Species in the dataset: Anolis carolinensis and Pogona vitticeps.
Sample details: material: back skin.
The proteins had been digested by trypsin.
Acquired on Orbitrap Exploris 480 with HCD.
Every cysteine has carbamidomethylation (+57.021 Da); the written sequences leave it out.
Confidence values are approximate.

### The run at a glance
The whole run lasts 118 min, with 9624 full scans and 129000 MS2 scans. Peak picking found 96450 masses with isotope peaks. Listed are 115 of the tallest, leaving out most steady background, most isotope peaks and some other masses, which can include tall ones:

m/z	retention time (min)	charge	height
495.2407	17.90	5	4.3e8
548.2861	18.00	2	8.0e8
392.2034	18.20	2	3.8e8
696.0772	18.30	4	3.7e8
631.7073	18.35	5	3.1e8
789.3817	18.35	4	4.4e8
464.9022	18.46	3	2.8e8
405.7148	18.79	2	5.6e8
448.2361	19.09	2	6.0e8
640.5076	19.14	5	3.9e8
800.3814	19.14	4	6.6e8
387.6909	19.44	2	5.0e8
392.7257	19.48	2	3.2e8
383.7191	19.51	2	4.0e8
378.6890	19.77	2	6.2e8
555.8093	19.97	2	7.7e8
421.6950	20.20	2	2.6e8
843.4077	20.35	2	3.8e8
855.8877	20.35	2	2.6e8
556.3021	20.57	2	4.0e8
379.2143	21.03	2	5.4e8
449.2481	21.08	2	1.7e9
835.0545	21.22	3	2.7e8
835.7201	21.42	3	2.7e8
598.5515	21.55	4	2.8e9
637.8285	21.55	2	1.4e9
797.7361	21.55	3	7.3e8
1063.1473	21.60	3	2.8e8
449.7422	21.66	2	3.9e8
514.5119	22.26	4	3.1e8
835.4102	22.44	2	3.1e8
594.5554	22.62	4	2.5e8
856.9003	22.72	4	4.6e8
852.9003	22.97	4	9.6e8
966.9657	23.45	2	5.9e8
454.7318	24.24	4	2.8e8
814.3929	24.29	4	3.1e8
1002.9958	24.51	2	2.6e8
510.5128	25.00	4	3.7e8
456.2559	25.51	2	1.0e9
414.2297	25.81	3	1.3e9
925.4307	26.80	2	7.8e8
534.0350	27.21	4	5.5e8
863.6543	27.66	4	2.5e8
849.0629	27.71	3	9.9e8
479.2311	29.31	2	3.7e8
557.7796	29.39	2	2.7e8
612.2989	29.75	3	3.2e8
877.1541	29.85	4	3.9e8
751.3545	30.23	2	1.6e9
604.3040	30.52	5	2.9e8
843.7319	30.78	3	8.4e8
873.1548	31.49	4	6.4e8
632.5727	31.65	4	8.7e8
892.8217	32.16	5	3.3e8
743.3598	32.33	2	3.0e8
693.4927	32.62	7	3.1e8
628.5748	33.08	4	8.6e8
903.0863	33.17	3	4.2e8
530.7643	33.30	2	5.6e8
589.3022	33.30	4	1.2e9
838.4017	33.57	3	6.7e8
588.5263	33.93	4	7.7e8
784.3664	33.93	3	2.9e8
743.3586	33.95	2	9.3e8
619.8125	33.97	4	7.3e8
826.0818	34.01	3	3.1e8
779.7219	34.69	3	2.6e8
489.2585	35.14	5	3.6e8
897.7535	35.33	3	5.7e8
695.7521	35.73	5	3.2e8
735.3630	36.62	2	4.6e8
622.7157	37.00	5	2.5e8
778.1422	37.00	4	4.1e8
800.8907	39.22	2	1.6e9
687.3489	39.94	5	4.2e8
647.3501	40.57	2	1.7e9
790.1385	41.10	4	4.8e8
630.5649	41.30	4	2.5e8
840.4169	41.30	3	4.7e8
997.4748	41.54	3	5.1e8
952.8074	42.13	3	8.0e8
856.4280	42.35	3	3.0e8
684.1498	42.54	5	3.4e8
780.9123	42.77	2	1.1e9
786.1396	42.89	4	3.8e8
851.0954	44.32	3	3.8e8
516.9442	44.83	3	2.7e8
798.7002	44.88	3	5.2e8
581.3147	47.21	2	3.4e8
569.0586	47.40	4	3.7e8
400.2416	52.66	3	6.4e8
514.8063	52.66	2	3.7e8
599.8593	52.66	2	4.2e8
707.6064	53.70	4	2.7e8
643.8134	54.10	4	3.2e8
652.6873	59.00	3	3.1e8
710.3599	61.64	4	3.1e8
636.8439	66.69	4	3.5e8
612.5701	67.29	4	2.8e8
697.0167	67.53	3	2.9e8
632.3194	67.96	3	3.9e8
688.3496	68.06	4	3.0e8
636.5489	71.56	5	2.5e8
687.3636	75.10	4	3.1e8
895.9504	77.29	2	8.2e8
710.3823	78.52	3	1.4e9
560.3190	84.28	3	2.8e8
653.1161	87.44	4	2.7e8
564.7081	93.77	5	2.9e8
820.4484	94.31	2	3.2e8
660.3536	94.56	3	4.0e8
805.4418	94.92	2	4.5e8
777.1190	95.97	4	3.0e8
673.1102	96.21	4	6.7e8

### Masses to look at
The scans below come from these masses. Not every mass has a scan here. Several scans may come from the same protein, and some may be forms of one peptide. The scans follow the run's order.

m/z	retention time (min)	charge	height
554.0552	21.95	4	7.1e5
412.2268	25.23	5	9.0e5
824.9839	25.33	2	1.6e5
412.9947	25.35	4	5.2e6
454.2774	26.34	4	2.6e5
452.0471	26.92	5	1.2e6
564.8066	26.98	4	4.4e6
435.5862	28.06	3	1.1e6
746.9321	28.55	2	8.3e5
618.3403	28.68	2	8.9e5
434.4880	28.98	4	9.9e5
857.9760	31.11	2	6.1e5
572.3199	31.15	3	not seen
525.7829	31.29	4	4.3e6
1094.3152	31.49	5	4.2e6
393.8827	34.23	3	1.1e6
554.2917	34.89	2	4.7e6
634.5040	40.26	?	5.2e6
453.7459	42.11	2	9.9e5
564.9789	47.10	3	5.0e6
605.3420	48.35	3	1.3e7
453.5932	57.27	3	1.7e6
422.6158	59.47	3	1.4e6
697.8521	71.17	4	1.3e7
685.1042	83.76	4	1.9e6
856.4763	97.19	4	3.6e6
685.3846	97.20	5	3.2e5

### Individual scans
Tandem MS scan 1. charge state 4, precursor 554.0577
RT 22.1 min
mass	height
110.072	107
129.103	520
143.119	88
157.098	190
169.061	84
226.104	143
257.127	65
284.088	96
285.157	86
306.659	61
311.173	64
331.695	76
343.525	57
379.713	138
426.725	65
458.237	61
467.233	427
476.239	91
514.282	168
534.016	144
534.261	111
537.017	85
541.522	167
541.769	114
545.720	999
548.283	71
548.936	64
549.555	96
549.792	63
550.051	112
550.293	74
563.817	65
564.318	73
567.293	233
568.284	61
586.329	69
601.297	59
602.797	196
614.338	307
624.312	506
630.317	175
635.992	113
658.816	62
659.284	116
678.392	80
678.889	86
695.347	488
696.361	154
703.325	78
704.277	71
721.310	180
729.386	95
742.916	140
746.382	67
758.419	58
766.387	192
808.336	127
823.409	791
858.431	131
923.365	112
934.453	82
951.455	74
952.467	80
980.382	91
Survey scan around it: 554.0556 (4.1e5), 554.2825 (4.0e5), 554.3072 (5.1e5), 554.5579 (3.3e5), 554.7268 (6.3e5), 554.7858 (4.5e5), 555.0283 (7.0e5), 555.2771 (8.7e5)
Annotation: 614.34 is y10++ | 630.32 is b6+ | 514.28 is y8++ | 742.92 is y12++ | 858.43 is b8+ | 110.07 is imm. H | 549.56 is prec-H2O++++ | 729.39 is b7+ | 678.89 is y11++ M+1 | 678.39 is y11++ | 331.70 is y5++ | 564.32 is y9++ M+1 | 563.82 is y9++ | 549.79 is prec-NH3++++ | 306.66 is b6-H2O++ | 458.24 is b4+
Peptide: RTAETAVEKTVHVEHPRPR
How sure: fairly high, 90%
Other possibilities: none close
Protein: Titin (TTN, A0ABM5EUM0)

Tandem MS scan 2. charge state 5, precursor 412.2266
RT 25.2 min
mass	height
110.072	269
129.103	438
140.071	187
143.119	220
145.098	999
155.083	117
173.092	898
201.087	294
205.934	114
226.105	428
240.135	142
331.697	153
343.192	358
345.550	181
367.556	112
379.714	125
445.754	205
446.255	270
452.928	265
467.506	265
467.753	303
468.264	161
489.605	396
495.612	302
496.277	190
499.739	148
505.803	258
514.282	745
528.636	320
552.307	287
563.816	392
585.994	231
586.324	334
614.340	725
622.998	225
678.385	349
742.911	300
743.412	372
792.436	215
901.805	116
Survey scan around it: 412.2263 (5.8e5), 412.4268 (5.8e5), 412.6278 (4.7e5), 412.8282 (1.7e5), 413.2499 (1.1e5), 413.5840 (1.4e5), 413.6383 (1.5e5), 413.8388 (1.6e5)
Relative to scan 1, the neutral mass is about 156.11 Da lighter. The peaks in common include scan 1's y5++, y8++, y9++, y10++, y11++ and y12++.
Annotation: 145.10 is a2+ | 173.09 is b2+ | 514.28 is y8++ | 614.34 is y10++ | 563.82 is y9++ | 743.41 is y12++ M+1 | 343.19 is y8+++ | 678.39 is y11++ | 586.32 is y15+++ M+1 | 528.64 is y13+++ | 495.61 is y12+++ | 742.91 is y12++ | 201.09 is internal AE | 552.31 is y14+++ | 110.07 is imm. H | 585.99 is y15+++ | 792.44 is y13++ | 445.75 is y7++ | 331.70 is y5++ | 155.08 is b2-H2O+
Peptide: TAETAVEKTVHVEHPRPR
How sure: high, 99%
Other possibilities: none close
Protein: Titin (TTN, A0ABM5EUM0)

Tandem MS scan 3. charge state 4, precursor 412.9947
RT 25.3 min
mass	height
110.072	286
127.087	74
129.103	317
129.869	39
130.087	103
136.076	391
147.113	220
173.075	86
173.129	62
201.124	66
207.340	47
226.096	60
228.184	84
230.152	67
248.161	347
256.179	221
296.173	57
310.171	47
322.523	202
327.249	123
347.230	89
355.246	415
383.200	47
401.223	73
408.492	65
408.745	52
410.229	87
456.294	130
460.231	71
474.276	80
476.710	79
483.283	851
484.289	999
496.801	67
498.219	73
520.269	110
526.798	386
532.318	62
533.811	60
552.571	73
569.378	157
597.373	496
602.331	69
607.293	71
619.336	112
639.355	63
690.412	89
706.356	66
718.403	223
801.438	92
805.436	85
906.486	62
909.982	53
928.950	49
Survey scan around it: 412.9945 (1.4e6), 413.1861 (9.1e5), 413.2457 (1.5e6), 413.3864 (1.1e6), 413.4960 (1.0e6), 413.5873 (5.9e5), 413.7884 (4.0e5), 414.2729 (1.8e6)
Annotation: 484.29 is b4+ | 483.28 is y8++ | 597.37 is b5+ | 355.25 is b3+ | 526.80 is y9++ | 248.16 is y2+ | 129.10 is y1-H2O+ | 110.07 is imm. H | 718.40 is internal PERHVV | 256.18 is b2+ | 147.11 is y1+ | 322.52 is y8+++ | 569.38 is a5+ | 456.29 is a4+ | 327.25 is a3+ | 619.34 is internal PERHV | 130.09 is y1-NH3+ | 347.23 is y3+ | 228.18 is a2+ | 474.28 is y8-H2O++ | 602.33 is b10++ | 230.15 is y2-H2O+ | 201.12 is internal LS | 408.49 is prec-H2O++++ | 173.13 is internal LS-CO | 533.81 is b9++ | 408.75 is prec-H2O++++ M+1
Peptide: RVVELSPERHVVTK
How sure: high, 99%
Other possibilities: none close
Protein: Titin (TTN, A0ABM5EUM0)

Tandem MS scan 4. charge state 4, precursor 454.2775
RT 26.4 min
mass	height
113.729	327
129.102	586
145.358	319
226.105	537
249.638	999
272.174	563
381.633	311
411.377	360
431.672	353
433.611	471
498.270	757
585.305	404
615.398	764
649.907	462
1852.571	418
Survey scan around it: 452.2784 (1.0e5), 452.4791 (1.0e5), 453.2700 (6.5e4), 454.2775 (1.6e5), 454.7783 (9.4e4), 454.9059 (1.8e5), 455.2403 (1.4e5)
Annotation: 249.64 is y4++ | 615.40 is b11++ | 498.27 is y4+ | 272.17 is y2+ | 649.91 is b12-H2O++ | 585.31 is y5+
Peptide: ITRPVRPPLAKSPEPR
How sure: low, 60%
Other possibilities: none close
Protein: Titin (TTN, A0ABM5EUM0), if the peptide is right

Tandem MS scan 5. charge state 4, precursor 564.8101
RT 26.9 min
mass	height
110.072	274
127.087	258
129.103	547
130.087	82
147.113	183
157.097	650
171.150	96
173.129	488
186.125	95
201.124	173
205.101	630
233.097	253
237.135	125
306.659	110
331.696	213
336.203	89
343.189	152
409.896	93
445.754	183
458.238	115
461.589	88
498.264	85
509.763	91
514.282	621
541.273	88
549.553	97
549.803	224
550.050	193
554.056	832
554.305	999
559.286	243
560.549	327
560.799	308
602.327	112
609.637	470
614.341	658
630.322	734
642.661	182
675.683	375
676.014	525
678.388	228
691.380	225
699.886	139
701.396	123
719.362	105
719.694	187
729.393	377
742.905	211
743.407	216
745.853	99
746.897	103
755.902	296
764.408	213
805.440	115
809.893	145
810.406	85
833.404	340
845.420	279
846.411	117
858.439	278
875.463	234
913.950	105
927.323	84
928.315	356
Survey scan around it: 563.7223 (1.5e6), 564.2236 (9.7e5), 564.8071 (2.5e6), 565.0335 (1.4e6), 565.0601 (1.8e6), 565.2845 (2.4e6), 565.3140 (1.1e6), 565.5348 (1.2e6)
Compared with scan 1, the neutral mass is about 43.01 Da heavier. Recurring here: scan 1's b4+, b6+, b7+, b8+, y5++, y8++ and y10++. Moved by the same mass, divided by the ion's charge: scan 1's y11++ to 699.89, y12++ to 764.41.
Annotation: 630.32 is b6+ | 614.34 is y10++ | 514.28 is y8++ | 729.39 is b7+ | 560.55 is prec-NH3++++ | 560.80 is prec-NH3++++ M+1 | 755.90 is y12-NH3++ | 858.44 is b8+ | 110.07 is imm. H | 559.29 is b5+ | 691.38 is y11-NH3++ | 331.70 is y5++ | 764.41 is y12++ | 445.75 is y7++ | 343.19 is y8+++ | 699.89 is y11++ | 701.40 is a7+ | 458.24 is b4+ | 805.44 is y13-NH3++ | 602.33 is a6+ | 306.66 is b6-H2O++ | 409.90 is y10+++ | 336.20 is internal VHV | 541.27 is b5-H2O+
Peptide: RTAETAVEK(+43.01)TVHVEHPRPR
How sure: fairly high, 90%
Other possibilities: none close
Protein: Titin (TTN, A0ABM5EUM0)

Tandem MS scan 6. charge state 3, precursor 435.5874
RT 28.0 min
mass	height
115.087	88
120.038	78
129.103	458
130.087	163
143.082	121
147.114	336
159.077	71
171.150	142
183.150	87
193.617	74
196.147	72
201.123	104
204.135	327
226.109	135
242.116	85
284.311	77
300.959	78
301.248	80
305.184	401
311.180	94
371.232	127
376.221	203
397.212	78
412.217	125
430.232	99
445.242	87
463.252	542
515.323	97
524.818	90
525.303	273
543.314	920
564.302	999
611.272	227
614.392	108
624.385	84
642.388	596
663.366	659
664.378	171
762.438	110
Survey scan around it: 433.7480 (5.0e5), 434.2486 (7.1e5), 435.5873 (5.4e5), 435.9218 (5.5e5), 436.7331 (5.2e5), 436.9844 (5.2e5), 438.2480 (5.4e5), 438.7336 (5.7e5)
Annotation: 564.30 is y6+ | 543.31 is b5+ | 663.37 is y7+ | 642.39 is b6+ | 463.25 is y5+ | 129.10 is y1-H2O+ | 305.18 is y3+ | 147.11 is y1+ | 204.14 is y2+ | 525.30 is b5-H2O+ | 376.22 is y4+ | 130.09 is y1-NH3+ | 371.23 is b7++ | 412.22 is b4-H2O+ | 762.44 is y8+ | 614.39 is a6+ | 201.12 is internal VT | 430.23 is b4+ | 515.32 is a5+ | 445.24 is y5-H2O+ | 159.08 is internal SA
Peptide: KEATIVVTSATGK
How sure: high, 99%
Other possibilities: none close
Protein: Titin (TTN, A0ABM5EUM0)

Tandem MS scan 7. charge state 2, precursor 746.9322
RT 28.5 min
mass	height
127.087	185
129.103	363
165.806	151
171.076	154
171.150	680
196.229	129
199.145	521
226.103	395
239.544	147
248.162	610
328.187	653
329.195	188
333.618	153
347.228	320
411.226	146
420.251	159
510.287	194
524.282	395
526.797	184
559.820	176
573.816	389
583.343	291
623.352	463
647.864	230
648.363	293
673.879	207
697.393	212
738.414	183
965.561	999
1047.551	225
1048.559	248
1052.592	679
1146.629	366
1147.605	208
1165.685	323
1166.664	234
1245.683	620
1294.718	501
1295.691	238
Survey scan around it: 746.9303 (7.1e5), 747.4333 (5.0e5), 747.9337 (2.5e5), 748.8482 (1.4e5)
Relative to scan 3, this peptide measures about 156.10 Da lighter. The peaks in common include that scan's y2+, y3+ and y9++. Shifted by that mass, divided by the ion's charge: scan 3's b3+ to 199.15 (b2+ here), b4+ to 328.19 (b3+ here), b10++ to 524.28 (b9++ here).
Annotation: 965.56 is y8+ | 171.15 is a2+ | 1052.59 is y9+ | 328.19 is b3+ | 1245.68 is b11+ | 248.16 is y2+ | 199.15 is b2+ | 1294.72 is y11+ | 623.35 is b11++ | 524.28 is b9++ | 573.82 is b10++ | 1146.63 is b10+ | 129.10 is y1-H2O+ | 1165.69 is y10+ | 347.23 is y3+ | 648.36 is y11++ M+1 | 583.34 is y10++ | 1048.56 is b9+ M+1 | 647.86 is y11++ | 1047.55 is b9+ | 697.39 is y12++ | 673.88 is b12++ | 510.29 is b5-H2O+ | 526.80 is y9++ | 738.41 is prec-NH3++
Peptide: VVELSPERHVVTK
How sure: high, 99%
Other possibilities: none close
Protein: Titin (TTN, A0ABM5EUM0)

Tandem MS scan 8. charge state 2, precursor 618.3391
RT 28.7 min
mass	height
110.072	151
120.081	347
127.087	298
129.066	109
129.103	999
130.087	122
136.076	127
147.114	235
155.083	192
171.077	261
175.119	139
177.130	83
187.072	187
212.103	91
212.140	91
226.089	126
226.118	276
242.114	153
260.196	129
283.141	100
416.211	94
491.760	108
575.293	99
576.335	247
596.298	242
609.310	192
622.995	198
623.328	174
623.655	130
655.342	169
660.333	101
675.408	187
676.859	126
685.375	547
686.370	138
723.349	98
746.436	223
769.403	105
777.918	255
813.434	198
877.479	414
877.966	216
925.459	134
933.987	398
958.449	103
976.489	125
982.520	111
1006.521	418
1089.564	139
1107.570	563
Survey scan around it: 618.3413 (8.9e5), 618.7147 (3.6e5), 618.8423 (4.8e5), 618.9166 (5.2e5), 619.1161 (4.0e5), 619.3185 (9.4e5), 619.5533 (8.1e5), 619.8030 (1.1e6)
Annotation: 129.10 is y1-H2O+ | 1107.57 is y10+ | 1006.52 is y9+ | 877.48 is y8+ | 576.34 is y5+ | 147.11 is y1+ | 746.44 is y7+ | 675.41 is y6+ | 1089.56 is b10+ | 260.20 is y2+ | 976.49 is b9+ | 130.09 is y1-NH3+ | 958.45 is b9-H2O+ | 660.33 is b6+ | 416.21 is internal VSTQ | 212.14 is b2-H2O+
Peptide: KTEMAVSTQIK
How sure: high, 99%
Other possibilities: none close
Protein: Titin (TTN, A0ABM5EUM0)

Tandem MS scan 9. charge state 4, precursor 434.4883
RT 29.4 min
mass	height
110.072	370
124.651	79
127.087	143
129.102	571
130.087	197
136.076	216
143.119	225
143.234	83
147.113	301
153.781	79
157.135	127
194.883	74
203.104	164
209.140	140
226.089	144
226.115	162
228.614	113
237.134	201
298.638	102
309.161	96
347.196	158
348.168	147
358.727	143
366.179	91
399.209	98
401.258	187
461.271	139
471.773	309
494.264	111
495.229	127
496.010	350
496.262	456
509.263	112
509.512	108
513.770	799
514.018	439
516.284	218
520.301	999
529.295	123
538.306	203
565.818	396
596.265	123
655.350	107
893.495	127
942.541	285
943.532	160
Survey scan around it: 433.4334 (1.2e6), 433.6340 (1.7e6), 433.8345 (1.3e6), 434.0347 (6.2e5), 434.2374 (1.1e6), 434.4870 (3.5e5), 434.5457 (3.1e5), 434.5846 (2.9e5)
Annotation: 520.30 is y10++ | 129.10 is y1-H2O+ | 110.07 is imm. H | 471.77 is y9++ | 147.11 is y1+ | 942.54 is y9+ | 130.09 is y1-NH3+ | 203.10 is a2+ | 348.17 is b6++ | 358.73 is y7++ | 596.27 is b5+ | 298.64 is b5++ | 366.18 is internal EVH
Peptide: TEEVHVPPETRVAAAK with an M+1 precursor
How sure: fairly high, 90%
Other possibilities: none close
Protein: Titin (TTN, A0ABM5EUM0)

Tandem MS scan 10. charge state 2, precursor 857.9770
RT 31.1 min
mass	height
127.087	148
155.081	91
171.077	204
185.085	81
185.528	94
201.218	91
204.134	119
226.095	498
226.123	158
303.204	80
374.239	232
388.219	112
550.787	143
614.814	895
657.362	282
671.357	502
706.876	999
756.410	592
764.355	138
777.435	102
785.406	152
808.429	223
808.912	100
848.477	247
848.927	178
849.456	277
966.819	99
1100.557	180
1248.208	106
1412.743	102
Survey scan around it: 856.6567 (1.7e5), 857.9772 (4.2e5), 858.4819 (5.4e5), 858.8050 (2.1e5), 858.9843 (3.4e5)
Annotation: 706.88 is b12++ | 614.81 is b10++ | 756.41 is b13++ | 671.36 is b11++ | 849.46 is prec-NH3++ | 848.48 is b7+ | 374.24 is y4+ | 1100.56 is b9+ | 550.79 is b9++ | 204.13 is y2+ | 777.44 is b6+ | 1412.74 is b12+ | 303.20 is y3+
Peptide: REQIHLAHDQIAVGK
How sure: high, 99%
Other possibilities: none close
Protein: Titin (TTN, A0ABM5EUM0)

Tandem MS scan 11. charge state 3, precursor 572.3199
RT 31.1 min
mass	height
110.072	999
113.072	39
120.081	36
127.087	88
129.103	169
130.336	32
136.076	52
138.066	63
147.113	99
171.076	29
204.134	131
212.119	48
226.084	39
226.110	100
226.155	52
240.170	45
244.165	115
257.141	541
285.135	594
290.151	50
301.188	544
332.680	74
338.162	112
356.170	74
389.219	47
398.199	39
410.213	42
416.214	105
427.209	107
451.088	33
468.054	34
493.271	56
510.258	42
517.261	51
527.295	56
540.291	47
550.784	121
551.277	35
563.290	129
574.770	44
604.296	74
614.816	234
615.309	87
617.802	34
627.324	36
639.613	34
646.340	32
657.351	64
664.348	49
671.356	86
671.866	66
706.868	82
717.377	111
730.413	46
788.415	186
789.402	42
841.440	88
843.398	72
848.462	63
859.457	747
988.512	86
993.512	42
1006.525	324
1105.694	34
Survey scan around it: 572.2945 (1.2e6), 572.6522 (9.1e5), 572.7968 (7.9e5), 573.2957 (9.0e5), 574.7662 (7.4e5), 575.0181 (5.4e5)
Same neutral mass as scan 10, at another charge and at about the same time. The peaks in common include that scan's b9++, b10++, b11++, b12++ and y2+.
Annotation: 110.07 is imm. H | 614.82 is b10++ | 129.10 is y1-H2O+ | 204.13 is y2+ | 550.78 is b9++ | 244.17 is y5++ | 147.11 is y1+ | 671.36 is b11++ | 706.87 is b12++ | 332.68 is b5++ | 527.30 is b4+ | 493.27 is b8++ | 664.35 is b5+ | 389.22 is b6++ | 730.41 is y7+ | 646.34 is b5-H2O+
Peptide: REQIHLAHDQIAVGK
How sure: high, 99%
Other possibilities: none close
Protein: Titin (TTN, A0ABM5EUM0)

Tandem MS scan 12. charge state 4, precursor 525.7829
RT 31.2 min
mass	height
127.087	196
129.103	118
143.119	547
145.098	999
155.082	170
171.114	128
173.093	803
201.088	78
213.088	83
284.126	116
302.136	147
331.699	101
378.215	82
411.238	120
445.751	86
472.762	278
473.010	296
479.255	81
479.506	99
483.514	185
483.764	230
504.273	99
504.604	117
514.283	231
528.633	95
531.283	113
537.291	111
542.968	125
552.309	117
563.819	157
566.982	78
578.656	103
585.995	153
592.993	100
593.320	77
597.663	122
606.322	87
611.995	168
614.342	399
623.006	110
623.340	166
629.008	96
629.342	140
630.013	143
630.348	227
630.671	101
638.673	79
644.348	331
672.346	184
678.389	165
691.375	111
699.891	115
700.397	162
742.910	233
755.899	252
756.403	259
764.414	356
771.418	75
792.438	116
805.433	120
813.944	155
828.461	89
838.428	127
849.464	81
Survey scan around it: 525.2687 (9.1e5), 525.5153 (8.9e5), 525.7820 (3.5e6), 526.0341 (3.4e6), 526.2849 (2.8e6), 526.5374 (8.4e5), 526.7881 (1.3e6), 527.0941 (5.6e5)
Compared with scan 2, the neutral mass is about 43.01 Da heavier. Shared peaks include that scan's b2+, y5++, y7++, y8++, y9++ and y10++. Shifted by that mass, divided by the ion's charge: scan 2's y11++ to 699.89, y12++ to 764.41, y13++ to 813.94, y13+++ to 542.97.
Annotation: 145.10 is a2+ | 173.09 is b2+ | 614.34 is y10++ | 764.41 is y12++ | 756.40 is y12-NH3++ M+1 | 755.90 is y12-NH3++ | 514.28 is y8++ | 155.08 is b2-H2O+ | 700.40 is y11++ M+1 | 563.82 is y9++ | 813.94 is y13++ | 302.14 is b3+ | 542.97 is y13+++ | 805.43 is y13-NH3++ | 284.13 is b3-H2O+ | 699.89 is y11++ | 691.38 is y11-NH3++ | 331.70 is y5++ | 445.75 is y7++ | 849.46 is y14++
Peptide: TAETAVEK(+43.01)TVHVEHPRPR
How sure: fairly high, 85%
Other possibilities: none close
Protein: Titin (TTN, A0ABM5EUM0)

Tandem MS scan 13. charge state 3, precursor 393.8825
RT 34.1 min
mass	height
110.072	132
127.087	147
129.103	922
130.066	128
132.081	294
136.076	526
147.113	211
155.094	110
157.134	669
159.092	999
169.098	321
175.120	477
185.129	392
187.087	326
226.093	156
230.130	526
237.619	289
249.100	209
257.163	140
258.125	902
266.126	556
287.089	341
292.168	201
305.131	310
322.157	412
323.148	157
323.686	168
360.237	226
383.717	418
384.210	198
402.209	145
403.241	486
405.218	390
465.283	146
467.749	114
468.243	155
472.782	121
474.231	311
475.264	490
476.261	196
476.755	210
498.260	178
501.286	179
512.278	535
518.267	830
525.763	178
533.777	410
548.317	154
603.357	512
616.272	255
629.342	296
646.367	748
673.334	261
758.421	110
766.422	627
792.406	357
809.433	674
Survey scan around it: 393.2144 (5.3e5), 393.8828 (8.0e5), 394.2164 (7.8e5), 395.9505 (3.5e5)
Annotation: 159.09 is imm. W | 646.37 is y5+ | 809.43 is y6+ | 157.13 is a2+ | 136.08 is imm. Y | 475.26 is y4+ | 175.12 is y1+ | 533.78 is y8++ | 185.13 is b2+ | 405.22 is y6++ | 792.41 is y6-NH3+ | 629.34 is y5-NH3+ | 360.24 is y3+ | 498.26 is y7++ | 323.69 is y5++
Peptide: IAWYK(+43.01)DGKR
How sure: medium, 65%
Other possibilities: IAWYKDGK(+43.01)R (very low, 20%)
The peaks do not settle the modification site.
Protein: Titin (TTN, A0ABM5EUM0)

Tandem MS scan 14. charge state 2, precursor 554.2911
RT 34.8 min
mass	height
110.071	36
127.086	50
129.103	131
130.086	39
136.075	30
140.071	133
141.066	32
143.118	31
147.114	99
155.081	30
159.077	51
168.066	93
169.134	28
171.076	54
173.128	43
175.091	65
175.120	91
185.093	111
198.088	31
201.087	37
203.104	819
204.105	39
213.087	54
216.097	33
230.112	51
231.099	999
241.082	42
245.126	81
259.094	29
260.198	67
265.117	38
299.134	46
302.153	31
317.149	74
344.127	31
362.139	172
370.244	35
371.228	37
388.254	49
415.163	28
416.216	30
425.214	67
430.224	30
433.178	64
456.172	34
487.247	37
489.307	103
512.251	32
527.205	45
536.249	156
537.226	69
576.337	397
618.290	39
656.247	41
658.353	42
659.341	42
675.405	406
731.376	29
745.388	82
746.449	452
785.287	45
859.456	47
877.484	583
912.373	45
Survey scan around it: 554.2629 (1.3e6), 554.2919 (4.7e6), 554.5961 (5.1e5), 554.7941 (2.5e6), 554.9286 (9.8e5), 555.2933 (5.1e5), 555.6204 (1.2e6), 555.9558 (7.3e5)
Relative to scan 8, this peptide measures about 128.10 Da lighter. Shared peaks include scan 8's y1+, y2+, y5+, y6+, y7+ and y8+.
Annotation: 231.10 is b2+ | 203.10 is a2+ | 877.48 is y8+ | 746.45 is y7+ | 675.41 is y6+ | 576.34 is y5+ | 362.14 is b3+ | 129.10 is y1-H2O+ | 489.31 is y4+ | 147.11 is y1+ | 317.15 is internal STQ | 260.20 is y2+ | 433.18 is b4+ | 213.09 is b2-H2O+ | 230.11 is internal TQ | 388.25 is y3+ | 299.13 is internal STQ-H2O | 130.09 is y1-NH3+ | 204.11 is a2+ M+1 | 371.23 is y3-NH3+ | 370.24 is y3-H2O+ | 302.15 is internal MAV | 344.13 is b3-H2O+ | 416.22 is internal VSTQ | 415.16 is b4-H2O+
Peptide: TEMAVSTQIK
How sure: high, 99%
Other possibilities: none close
Protein: Titin (TTN, A0ABM5EUM0)

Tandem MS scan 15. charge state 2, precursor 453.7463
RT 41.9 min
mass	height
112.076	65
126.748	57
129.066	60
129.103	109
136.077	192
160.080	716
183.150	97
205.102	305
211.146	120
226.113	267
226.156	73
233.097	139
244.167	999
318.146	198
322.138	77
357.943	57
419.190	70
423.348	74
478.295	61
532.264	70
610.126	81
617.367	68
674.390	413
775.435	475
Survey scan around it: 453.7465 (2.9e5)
Annotation: 244.17 is y2+ | 775.44 is y7+ | 674.39 is y6+ | 205.10 is a2+ | 318.15 is internal GYP | 136.08 is imm. Y | 233.10 is b2+ | 211.15 is internal PL | 129.10 is y1-H2O+ | 183.15 is internal PL-CO | 226.16 is y2-H2O+ | 617.37 is y5+
Peptide: MTGYPLPK
How sure: fairly high, 85%
Other possibilities: none close
Protein: Titin (TTN, A0ABM5EUM0)

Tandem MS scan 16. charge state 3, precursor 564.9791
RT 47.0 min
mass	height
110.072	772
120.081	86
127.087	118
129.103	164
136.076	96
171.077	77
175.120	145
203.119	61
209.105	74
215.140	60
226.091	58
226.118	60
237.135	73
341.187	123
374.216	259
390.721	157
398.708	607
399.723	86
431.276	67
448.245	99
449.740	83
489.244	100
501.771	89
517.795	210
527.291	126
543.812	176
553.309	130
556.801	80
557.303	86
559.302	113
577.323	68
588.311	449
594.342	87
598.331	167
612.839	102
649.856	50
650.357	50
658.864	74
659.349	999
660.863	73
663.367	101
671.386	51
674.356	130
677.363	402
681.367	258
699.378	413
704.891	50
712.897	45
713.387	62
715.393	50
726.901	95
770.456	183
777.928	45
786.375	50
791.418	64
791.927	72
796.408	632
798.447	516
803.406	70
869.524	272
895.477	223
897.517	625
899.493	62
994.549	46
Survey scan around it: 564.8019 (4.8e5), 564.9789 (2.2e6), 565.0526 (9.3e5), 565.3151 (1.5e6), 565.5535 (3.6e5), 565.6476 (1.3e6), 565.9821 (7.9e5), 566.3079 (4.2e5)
Annotation: 659.35 is y6+ | 110.07 is imm. H | 796.41 is y7+ | 897.52 is b9+ | 398.71 is y7++ | 798.45 is b8+ | 588.31 is y5+ | 699.38 is b7+ | 869.52 is a9+ | 374.22 is y3+ | 681.37 is b7-H2O+ | 895.48 is y8+ | 517.80 is b10++ | 770.46 is a8+ | 598.33 is b6+ | 390.72 is b8-H2O++ | 175.12 is y1+ | 553.31 is b11++ | 527.29 is b5+ | 341.19 is b7-H2O++ | 559.30 is prec-NH3+++ | 489.24 is y4+ | 448.25 is y8++ | 399.72 is b8++ | 209.11 is internal HA | 237.14 is internal VH | 671.39 is a7+ | 994.55 is y9+
Peptide: RAEAVATVVHAVDQAR
How sure: high, 99%
Other possibilities: none close
Protein: Titin (TTN, A0ABM5EUM0)

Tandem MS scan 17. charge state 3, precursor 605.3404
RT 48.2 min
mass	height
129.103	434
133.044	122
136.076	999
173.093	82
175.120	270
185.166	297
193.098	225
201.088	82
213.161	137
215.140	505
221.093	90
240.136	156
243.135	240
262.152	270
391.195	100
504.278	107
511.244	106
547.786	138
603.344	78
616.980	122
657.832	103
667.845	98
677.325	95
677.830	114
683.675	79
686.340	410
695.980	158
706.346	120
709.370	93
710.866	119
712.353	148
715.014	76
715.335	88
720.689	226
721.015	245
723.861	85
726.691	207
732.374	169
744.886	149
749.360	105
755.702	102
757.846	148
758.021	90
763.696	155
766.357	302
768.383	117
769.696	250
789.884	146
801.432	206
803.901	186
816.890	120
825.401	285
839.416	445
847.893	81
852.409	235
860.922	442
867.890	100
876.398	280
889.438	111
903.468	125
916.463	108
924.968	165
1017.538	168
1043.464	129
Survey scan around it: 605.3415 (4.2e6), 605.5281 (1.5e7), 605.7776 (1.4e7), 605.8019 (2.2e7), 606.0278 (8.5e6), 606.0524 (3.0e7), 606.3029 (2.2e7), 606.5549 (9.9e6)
Annotation: 185.17 is a2+ | 262.15 is y2+ | 175.12 is y1+ | 801.43 is y14++ | 1017.54 is y8+ | 744.89 is y13++ | 213.16 is b2+ | 889.44 is y7+ | 709.37 is y12++
Peptide: VIIAADTIKEQEQISR
How sure: fairly high, 90%
Other possibilities: none close
Protein: Titin (TTN, A0ABM5EUM0)

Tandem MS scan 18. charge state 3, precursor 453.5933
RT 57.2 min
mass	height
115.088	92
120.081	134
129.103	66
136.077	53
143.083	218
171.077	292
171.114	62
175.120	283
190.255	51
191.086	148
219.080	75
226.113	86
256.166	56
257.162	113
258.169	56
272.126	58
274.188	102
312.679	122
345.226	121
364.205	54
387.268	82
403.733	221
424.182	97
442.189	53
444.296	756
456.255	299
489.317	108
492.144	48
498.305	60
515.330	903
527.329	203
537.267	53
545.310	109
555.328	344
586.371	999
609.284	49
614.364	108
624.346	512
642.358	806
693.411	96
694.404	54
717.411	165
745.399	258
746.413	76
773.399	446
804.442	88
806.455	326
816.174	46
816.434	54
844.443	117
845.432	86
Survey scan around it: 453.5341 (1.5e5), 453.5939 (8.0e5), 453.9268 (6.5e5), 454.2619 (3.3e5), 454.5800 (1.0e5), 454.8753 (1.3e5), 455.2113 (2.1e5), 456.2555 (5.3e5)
Annotation: 586.37 is y6+ | 515.33 is y5+ | 642.36 is b6+ | 444.30 is y4+ | 624.35 is b6-H2O+ | 773.40 is b7+ | 555.33 is b5+ | 456.26 is b4+ | 175.12 is y1+ | 143.08 is internal AA | 527.33 is a5+ | 717.41 is y7+ | 191.09 is internal SM-CO | 312.68 is b6-H2O++ | 844.44 is b8+ | 257.16 is y2-NH3+ | 614.36 is a6+ | 274.19 is y2+ | 115.09 is internal AA-CO | 804.44 is y8+ | 387.27 is y3+ | 219.08 is internal SM | 171.11 is internal IG | 498.31 is y5-NH3+ | 258.17 is y5++
Peptide: REIGVSMAAGLVR
How sure: high, 99%
Other possibilities: none close
Protein: Titin (TTN, A0ABM5EUM0)

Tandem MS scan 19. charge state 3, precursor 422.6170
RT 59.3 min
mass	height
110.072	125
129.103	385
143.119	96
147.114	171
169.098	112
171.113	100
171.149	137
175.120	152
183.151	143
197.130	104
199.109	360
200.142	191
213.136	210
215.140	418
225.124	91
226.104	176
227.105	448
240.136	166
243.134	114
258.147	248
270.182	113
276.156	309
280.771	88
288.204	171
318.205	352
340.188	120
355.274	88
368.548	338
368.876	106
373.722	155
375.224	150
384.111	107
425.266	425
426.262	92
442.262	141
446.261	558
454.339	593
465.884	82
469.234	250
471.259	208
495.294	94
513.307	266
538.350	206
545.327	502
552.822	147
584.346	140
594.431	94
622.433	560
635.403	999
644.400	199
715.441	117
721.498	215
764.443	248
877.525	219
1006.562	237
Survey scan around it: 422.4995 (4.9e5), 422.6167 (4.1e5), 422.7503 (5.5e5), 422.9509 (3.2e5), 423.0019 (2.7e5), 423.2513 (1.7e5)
Annotation: 454.34 is b4+ | 622.43 is b6+ | 446.26 is y4+ | 545.33 is y5+ | 129.10 is y1-H2O+ | 276.16 is y2+ | 258.15 is y2-H2O+ | 721.50 is b7+ | 644.40 is y6+ | 147.11 is y1+ | 375.22 is y3+ | 715.44 is y7+ | 270.18 is internal AVV | 594.43 is a6+ | 355.27 is b3+
Peptide: KIIVPAVVAVEK
How sure: fairly high, 90%
Other possibilities: none close
Protein: Titin (TTN, A0ABM5EUM0)
Probably mixed in: AKEIAAPELEPLHLR (4+), giving 175.12 is y1+ | 200.14 is b2+ | 288.20 is y2+ | 425.27 is y3+ | 513.31 is b5+ | 538.35 is y4+ | 584.35 is b6+ | 635.40 is y5+ | 764.44 is y6+ | 877.53 is y7+

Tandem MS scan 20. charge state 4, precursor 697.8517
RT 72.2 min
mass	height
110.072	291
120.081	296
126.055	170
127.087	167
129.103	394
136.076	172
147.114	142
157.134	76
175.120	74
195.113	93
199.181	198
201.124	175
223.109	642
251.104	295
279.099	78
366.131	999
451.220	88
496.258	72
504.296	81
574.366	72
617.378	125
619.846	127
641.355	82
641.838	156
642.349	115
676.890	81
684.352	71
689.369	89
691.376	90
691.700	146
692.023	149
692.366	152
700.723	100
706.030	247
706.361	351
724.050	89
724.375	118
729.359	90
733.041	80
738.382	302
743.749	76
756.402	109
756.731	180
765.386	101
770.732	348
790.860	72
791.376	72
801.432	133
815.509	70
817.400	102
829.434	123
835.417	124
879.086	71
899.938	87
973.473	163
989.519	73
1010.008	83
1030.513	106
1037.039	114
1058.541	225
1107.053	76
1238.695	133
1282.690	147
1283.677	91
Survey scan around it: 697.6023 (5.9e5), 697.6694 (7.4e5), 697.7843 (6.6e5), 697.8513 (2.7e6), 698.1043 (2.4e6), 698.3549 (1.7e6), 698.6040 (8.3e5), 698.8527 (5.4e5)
Annotation: 129.10 is y1-H2O+ | 120.08 is imm. F | 110.07 is imm. H | 199.18 is a2+ | 136.08 is imm. Y | 973.47 is y16++ | 641.84 is y11++ | 147.11 is y1+ | 835.42 is y14++ | 829.43 is y6+ | 691.38 is y12++ | 729.36 is b7+ | 899.94 is y15++ | 989.52 is b9+ | 496.26 is y3+
Peptide: LIEGGCVIFECQVGGNPKPHVYWK with an M+1 precursor
How sure: fairly high, 90%
Other possibilities: none close
Protein: Titin (TTN, A0ABM5EUM0)

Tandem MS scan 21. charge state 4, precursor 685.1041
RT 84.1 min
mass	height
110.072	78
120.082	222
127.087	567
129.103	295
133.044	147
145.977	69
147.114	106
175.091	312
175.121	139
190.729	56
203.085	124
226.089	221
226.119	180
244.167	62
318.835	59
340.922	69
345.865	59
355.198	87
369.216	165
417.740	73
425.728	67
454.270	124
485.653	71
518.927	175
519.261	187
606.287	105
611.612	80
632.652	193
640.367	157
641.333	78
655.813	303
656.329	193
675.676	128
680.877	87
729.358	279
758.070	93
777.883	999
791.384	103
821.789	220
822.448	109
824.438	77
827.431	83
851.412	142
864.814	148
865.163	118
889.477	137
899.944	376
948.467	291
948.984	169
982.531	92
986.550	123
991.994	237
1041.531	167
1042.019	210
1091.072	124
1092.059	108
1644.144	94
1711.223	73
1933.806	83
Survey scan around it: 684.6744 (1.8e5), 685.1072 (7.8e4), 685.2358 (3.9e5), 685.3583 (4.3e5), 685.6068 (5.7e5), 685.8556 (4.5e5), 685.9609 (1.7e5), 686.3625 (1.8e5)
Annotation: 777.88 is y13++ | 899.94 is y15++ | 175.09 is a2+ | 655.81 is y11++ | 948.47 is y16++ | 729.36 is y12++ | 991.99 is y17++ | 120.08 is imm. F | 632.65 is y16+++ | 519.26 is y13+++ M+1 | 518.93 is y13+++ | 1041.53 is y18++ | 640.37 is internal PEKVVS | 851.41 is y14++ | 175.12 is y1+ | 203.09 is b2+ | 454.27 is internal PEKV | 1091.07 is y19++ | 606.29 is y10++ | 355.20 is internal PEK | 824.44 is b8-H2O+
Peptide: AMPEKVVSPPFPFVETAADTYERR
How sure: high, 99%
Other possibilities: none close
Protein: Titin (TTN, A0ABM5EUM0)

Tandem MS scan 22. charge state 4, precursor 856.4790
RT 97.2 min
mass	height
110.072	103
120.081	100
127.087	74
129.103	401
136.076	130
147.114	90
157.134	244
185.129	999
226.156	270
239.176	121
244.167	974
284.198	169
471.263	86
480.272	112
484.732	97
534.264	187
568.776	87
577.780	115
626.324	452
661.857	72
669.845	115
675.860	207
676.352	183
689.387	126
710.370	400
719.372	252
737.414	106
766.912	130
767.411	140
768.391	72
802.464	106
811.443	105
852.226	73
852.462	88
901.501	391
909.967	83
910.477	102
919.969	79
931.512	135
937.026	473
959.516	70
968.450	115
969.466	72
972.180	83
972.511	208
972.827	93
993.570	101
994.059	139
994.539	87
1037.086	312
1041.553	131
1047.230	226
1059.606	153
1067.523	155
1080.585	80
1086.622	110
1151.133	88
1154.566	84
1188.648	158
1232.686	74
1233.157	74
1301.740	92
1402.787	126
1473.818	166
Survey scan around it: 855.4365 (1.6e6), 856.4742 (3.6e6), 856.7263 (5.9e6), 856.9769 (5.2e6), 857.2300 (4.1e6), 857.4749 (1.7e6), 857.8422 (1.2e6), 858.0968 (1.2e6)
Annotation: 185.13 is b2+ | 244.17 is y2+ | 937.03 is y19++ | 626.32 is b11++ | 129.10 is y1-H2O+ | 710.37 is b13-H2O++ | 901.50 is y18++ | 1037.09 is y21++ | 226.16 is y2-H2O+ | 719.37 is b13++ | 157.13 is a2+ | 1047.23 is y30+++ | 972.51 is y28+++ M+1 | 675.86 is b12++ | 284.20 is b3+ | 1473.82 is y14+ | 1188.65 is y11+ | 1059.61 is y10+ | 767.41 is b14-NH3++ | 931.51 is y9+ | 766.91 is b14-H2O++ | 136.08 is imm. Y | 1402.79 is y13+ | 689.39 is y7+ | 480.27 is b9++ | 1086.62 is y22++ | 802.46 is y8+ | 737.41 is y14++ | 811.44 is b15++ | 110.07 is imm. H | 910.48 is b18-NH3++ | 993.57 is y20++ | 1301.74 is y12+ | 147.11 is y1+ | 1151.13 is y23++ | 471.26 is b9-H2O++ | 909.97 is b18-H2O++ | 972.18 is y28+++ | 1232.69 is y24++ | 852.23 is prec-NH3++++
Peptide: IAVPKPDHTYEVSIAGSAIATLEKELSATSVPK
How sure: fairly high, 90%
Other possibilities: none close
Protein: Titin (TTN, A0ABM5EUM0)

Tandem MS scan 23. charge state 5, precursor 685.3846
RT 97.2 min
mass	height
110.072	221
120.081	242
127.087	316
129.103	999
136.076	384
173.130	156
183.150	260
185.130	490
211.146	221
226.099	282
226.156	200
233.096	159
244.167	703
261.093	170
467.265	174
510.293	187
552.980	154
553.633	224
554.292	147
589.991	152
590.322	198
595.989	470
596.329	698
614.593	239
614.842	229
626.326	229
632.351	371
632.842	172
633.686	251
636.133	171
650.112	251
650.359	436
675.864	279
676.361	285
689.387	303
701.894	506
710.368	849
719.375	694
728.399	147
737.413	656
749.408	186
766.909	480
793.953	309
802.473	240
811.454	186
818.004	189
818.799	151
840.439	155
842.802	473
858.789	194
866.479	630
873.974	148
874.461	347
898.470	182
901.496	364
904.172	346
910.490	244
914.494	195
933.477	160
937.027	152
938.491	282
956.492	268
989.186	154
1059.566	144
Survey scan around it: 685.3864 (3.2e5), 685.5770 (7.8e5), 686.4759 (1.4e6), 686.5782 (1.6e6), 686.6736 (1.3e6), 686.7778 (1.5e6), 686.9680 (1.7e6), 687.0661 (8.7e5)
Same neutral mass as scan 22, at another charge and at about the same time. Recurring here: that scan's b12++, b13++, y2+, y7+, y8+, y14++, y18++ and y19++.
Annotation: 129.10 is y1-H2O+ | 710.37 is b13-H2O++ | 244.17 is y2+ | 719.38 is b13++ | 737.41 is y14++ | 701.89 is y13++ | 185.13 is b2+ | 766.91 is b14-H2O++ | 136.08 is imm. Y | 901.50 is y18++ | 874.46 is b25+++ | 793.95 is y15++ | 689.39 is y7+ | 676.36 is b12++ M+1 | 675.86 is b12++ | 802.47 is y8+ | 626.33 is b11++ | 110.07 is imm. H | 226.16 is y2-H2O+ | 914.49 is y9-NH3+ | 937.03 is y19++ | 728.40 is y14-H2O++
Peptide: IAVPKPDHTYEVSIAGSAIATLEKELSATSVPK
How sure: fairly high, 90%
Other possibilities: none close
Protein: Titin (TTN, A0ABM5EUM0)

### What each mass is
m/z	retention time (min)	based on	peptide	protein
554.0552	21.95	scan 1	RTAETAVEKTVHVEHPRPR	TTN
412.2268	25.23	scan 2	TAETAVEKTVHVEHPRPR	TTN
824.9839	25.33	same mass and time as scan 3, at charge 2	RVVELSPERHVVTK	TTN
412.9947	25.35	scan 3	RVVELSPERHVVTK	TTN
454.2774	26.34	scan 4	ITRPVRPPLAKSPEPR (uncertain)	TTN, if the peptide is right
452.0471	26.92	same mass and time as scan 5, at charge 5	RTAETAVEK(+43.01)TVHVEHPRPR	TTN
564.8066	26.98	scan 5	RTAETAVEK(+43.01)TVHVEHPRPR	TTN
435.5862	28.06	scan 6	KEATIVVTSATGK	TTN
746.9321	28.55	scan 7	VVELSPERHVVTK	TTN
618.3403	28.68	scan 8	KTEMAVSTQIK	TTN
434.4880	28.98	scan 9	TEEVHVPPETRVAAAK with an M+1 precursor	TTN
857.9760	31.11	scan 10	REQIHLAHDQIAVGK	TTN
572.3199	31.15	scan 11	REQIHLAHDQIAVGK	TTN
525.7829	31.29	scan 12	TAETAVEK(+43.01)TVHVEHPRPR	TTN
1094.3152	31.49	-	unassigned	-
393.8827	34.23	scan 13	IAWYK(+43.01)DGKR (site uncertain)	TTN
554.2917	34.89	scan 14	TEMAVSTQIK	TTN
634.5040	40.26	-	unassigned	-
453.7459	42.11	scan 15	MTGYPLPK	TTN
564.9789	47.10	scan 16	RAEAVATVVHAVDQAR	TTN
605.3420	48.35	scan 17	VIIAADTIKEQEQISR	TTN
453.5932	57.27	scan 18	REIGVSMAAGLVR	TTN
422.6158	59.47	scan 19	KIIVPAVVAVEK	TTN
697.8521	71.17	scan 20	LIEGGCVIFECQVGGNPKPHVYWK with an M+1 precursor	TTN
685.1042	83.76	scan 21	AMPEKVVSPPFPFVETAADTYERR	TTN
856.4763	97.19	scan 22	IAVPKPDHTYEVSIAGSAIATLEKELSATSVPK	TTN
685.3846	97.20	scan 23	IAVPKPDHTYEVSIAGSAIATLEKELSATSVPK	TTN

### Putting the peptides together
- Scans 1, 2, 3, 5, 6, 7, 8, 9, 10, 11, 12, 13, 14, 15, 16, 17, 18, 19, 20, 21, 22 and 23: 18 peptides of Titin (TTN, A0ABM5EUM0). These scans cover residues 479-491, 531-546, 622-633, 651-681, 713-726, 730-775, 786-818, 835-858, 865-877, 1057-1080 and 1277-1293 of its 35318 residues. Scan 4 may belong here too.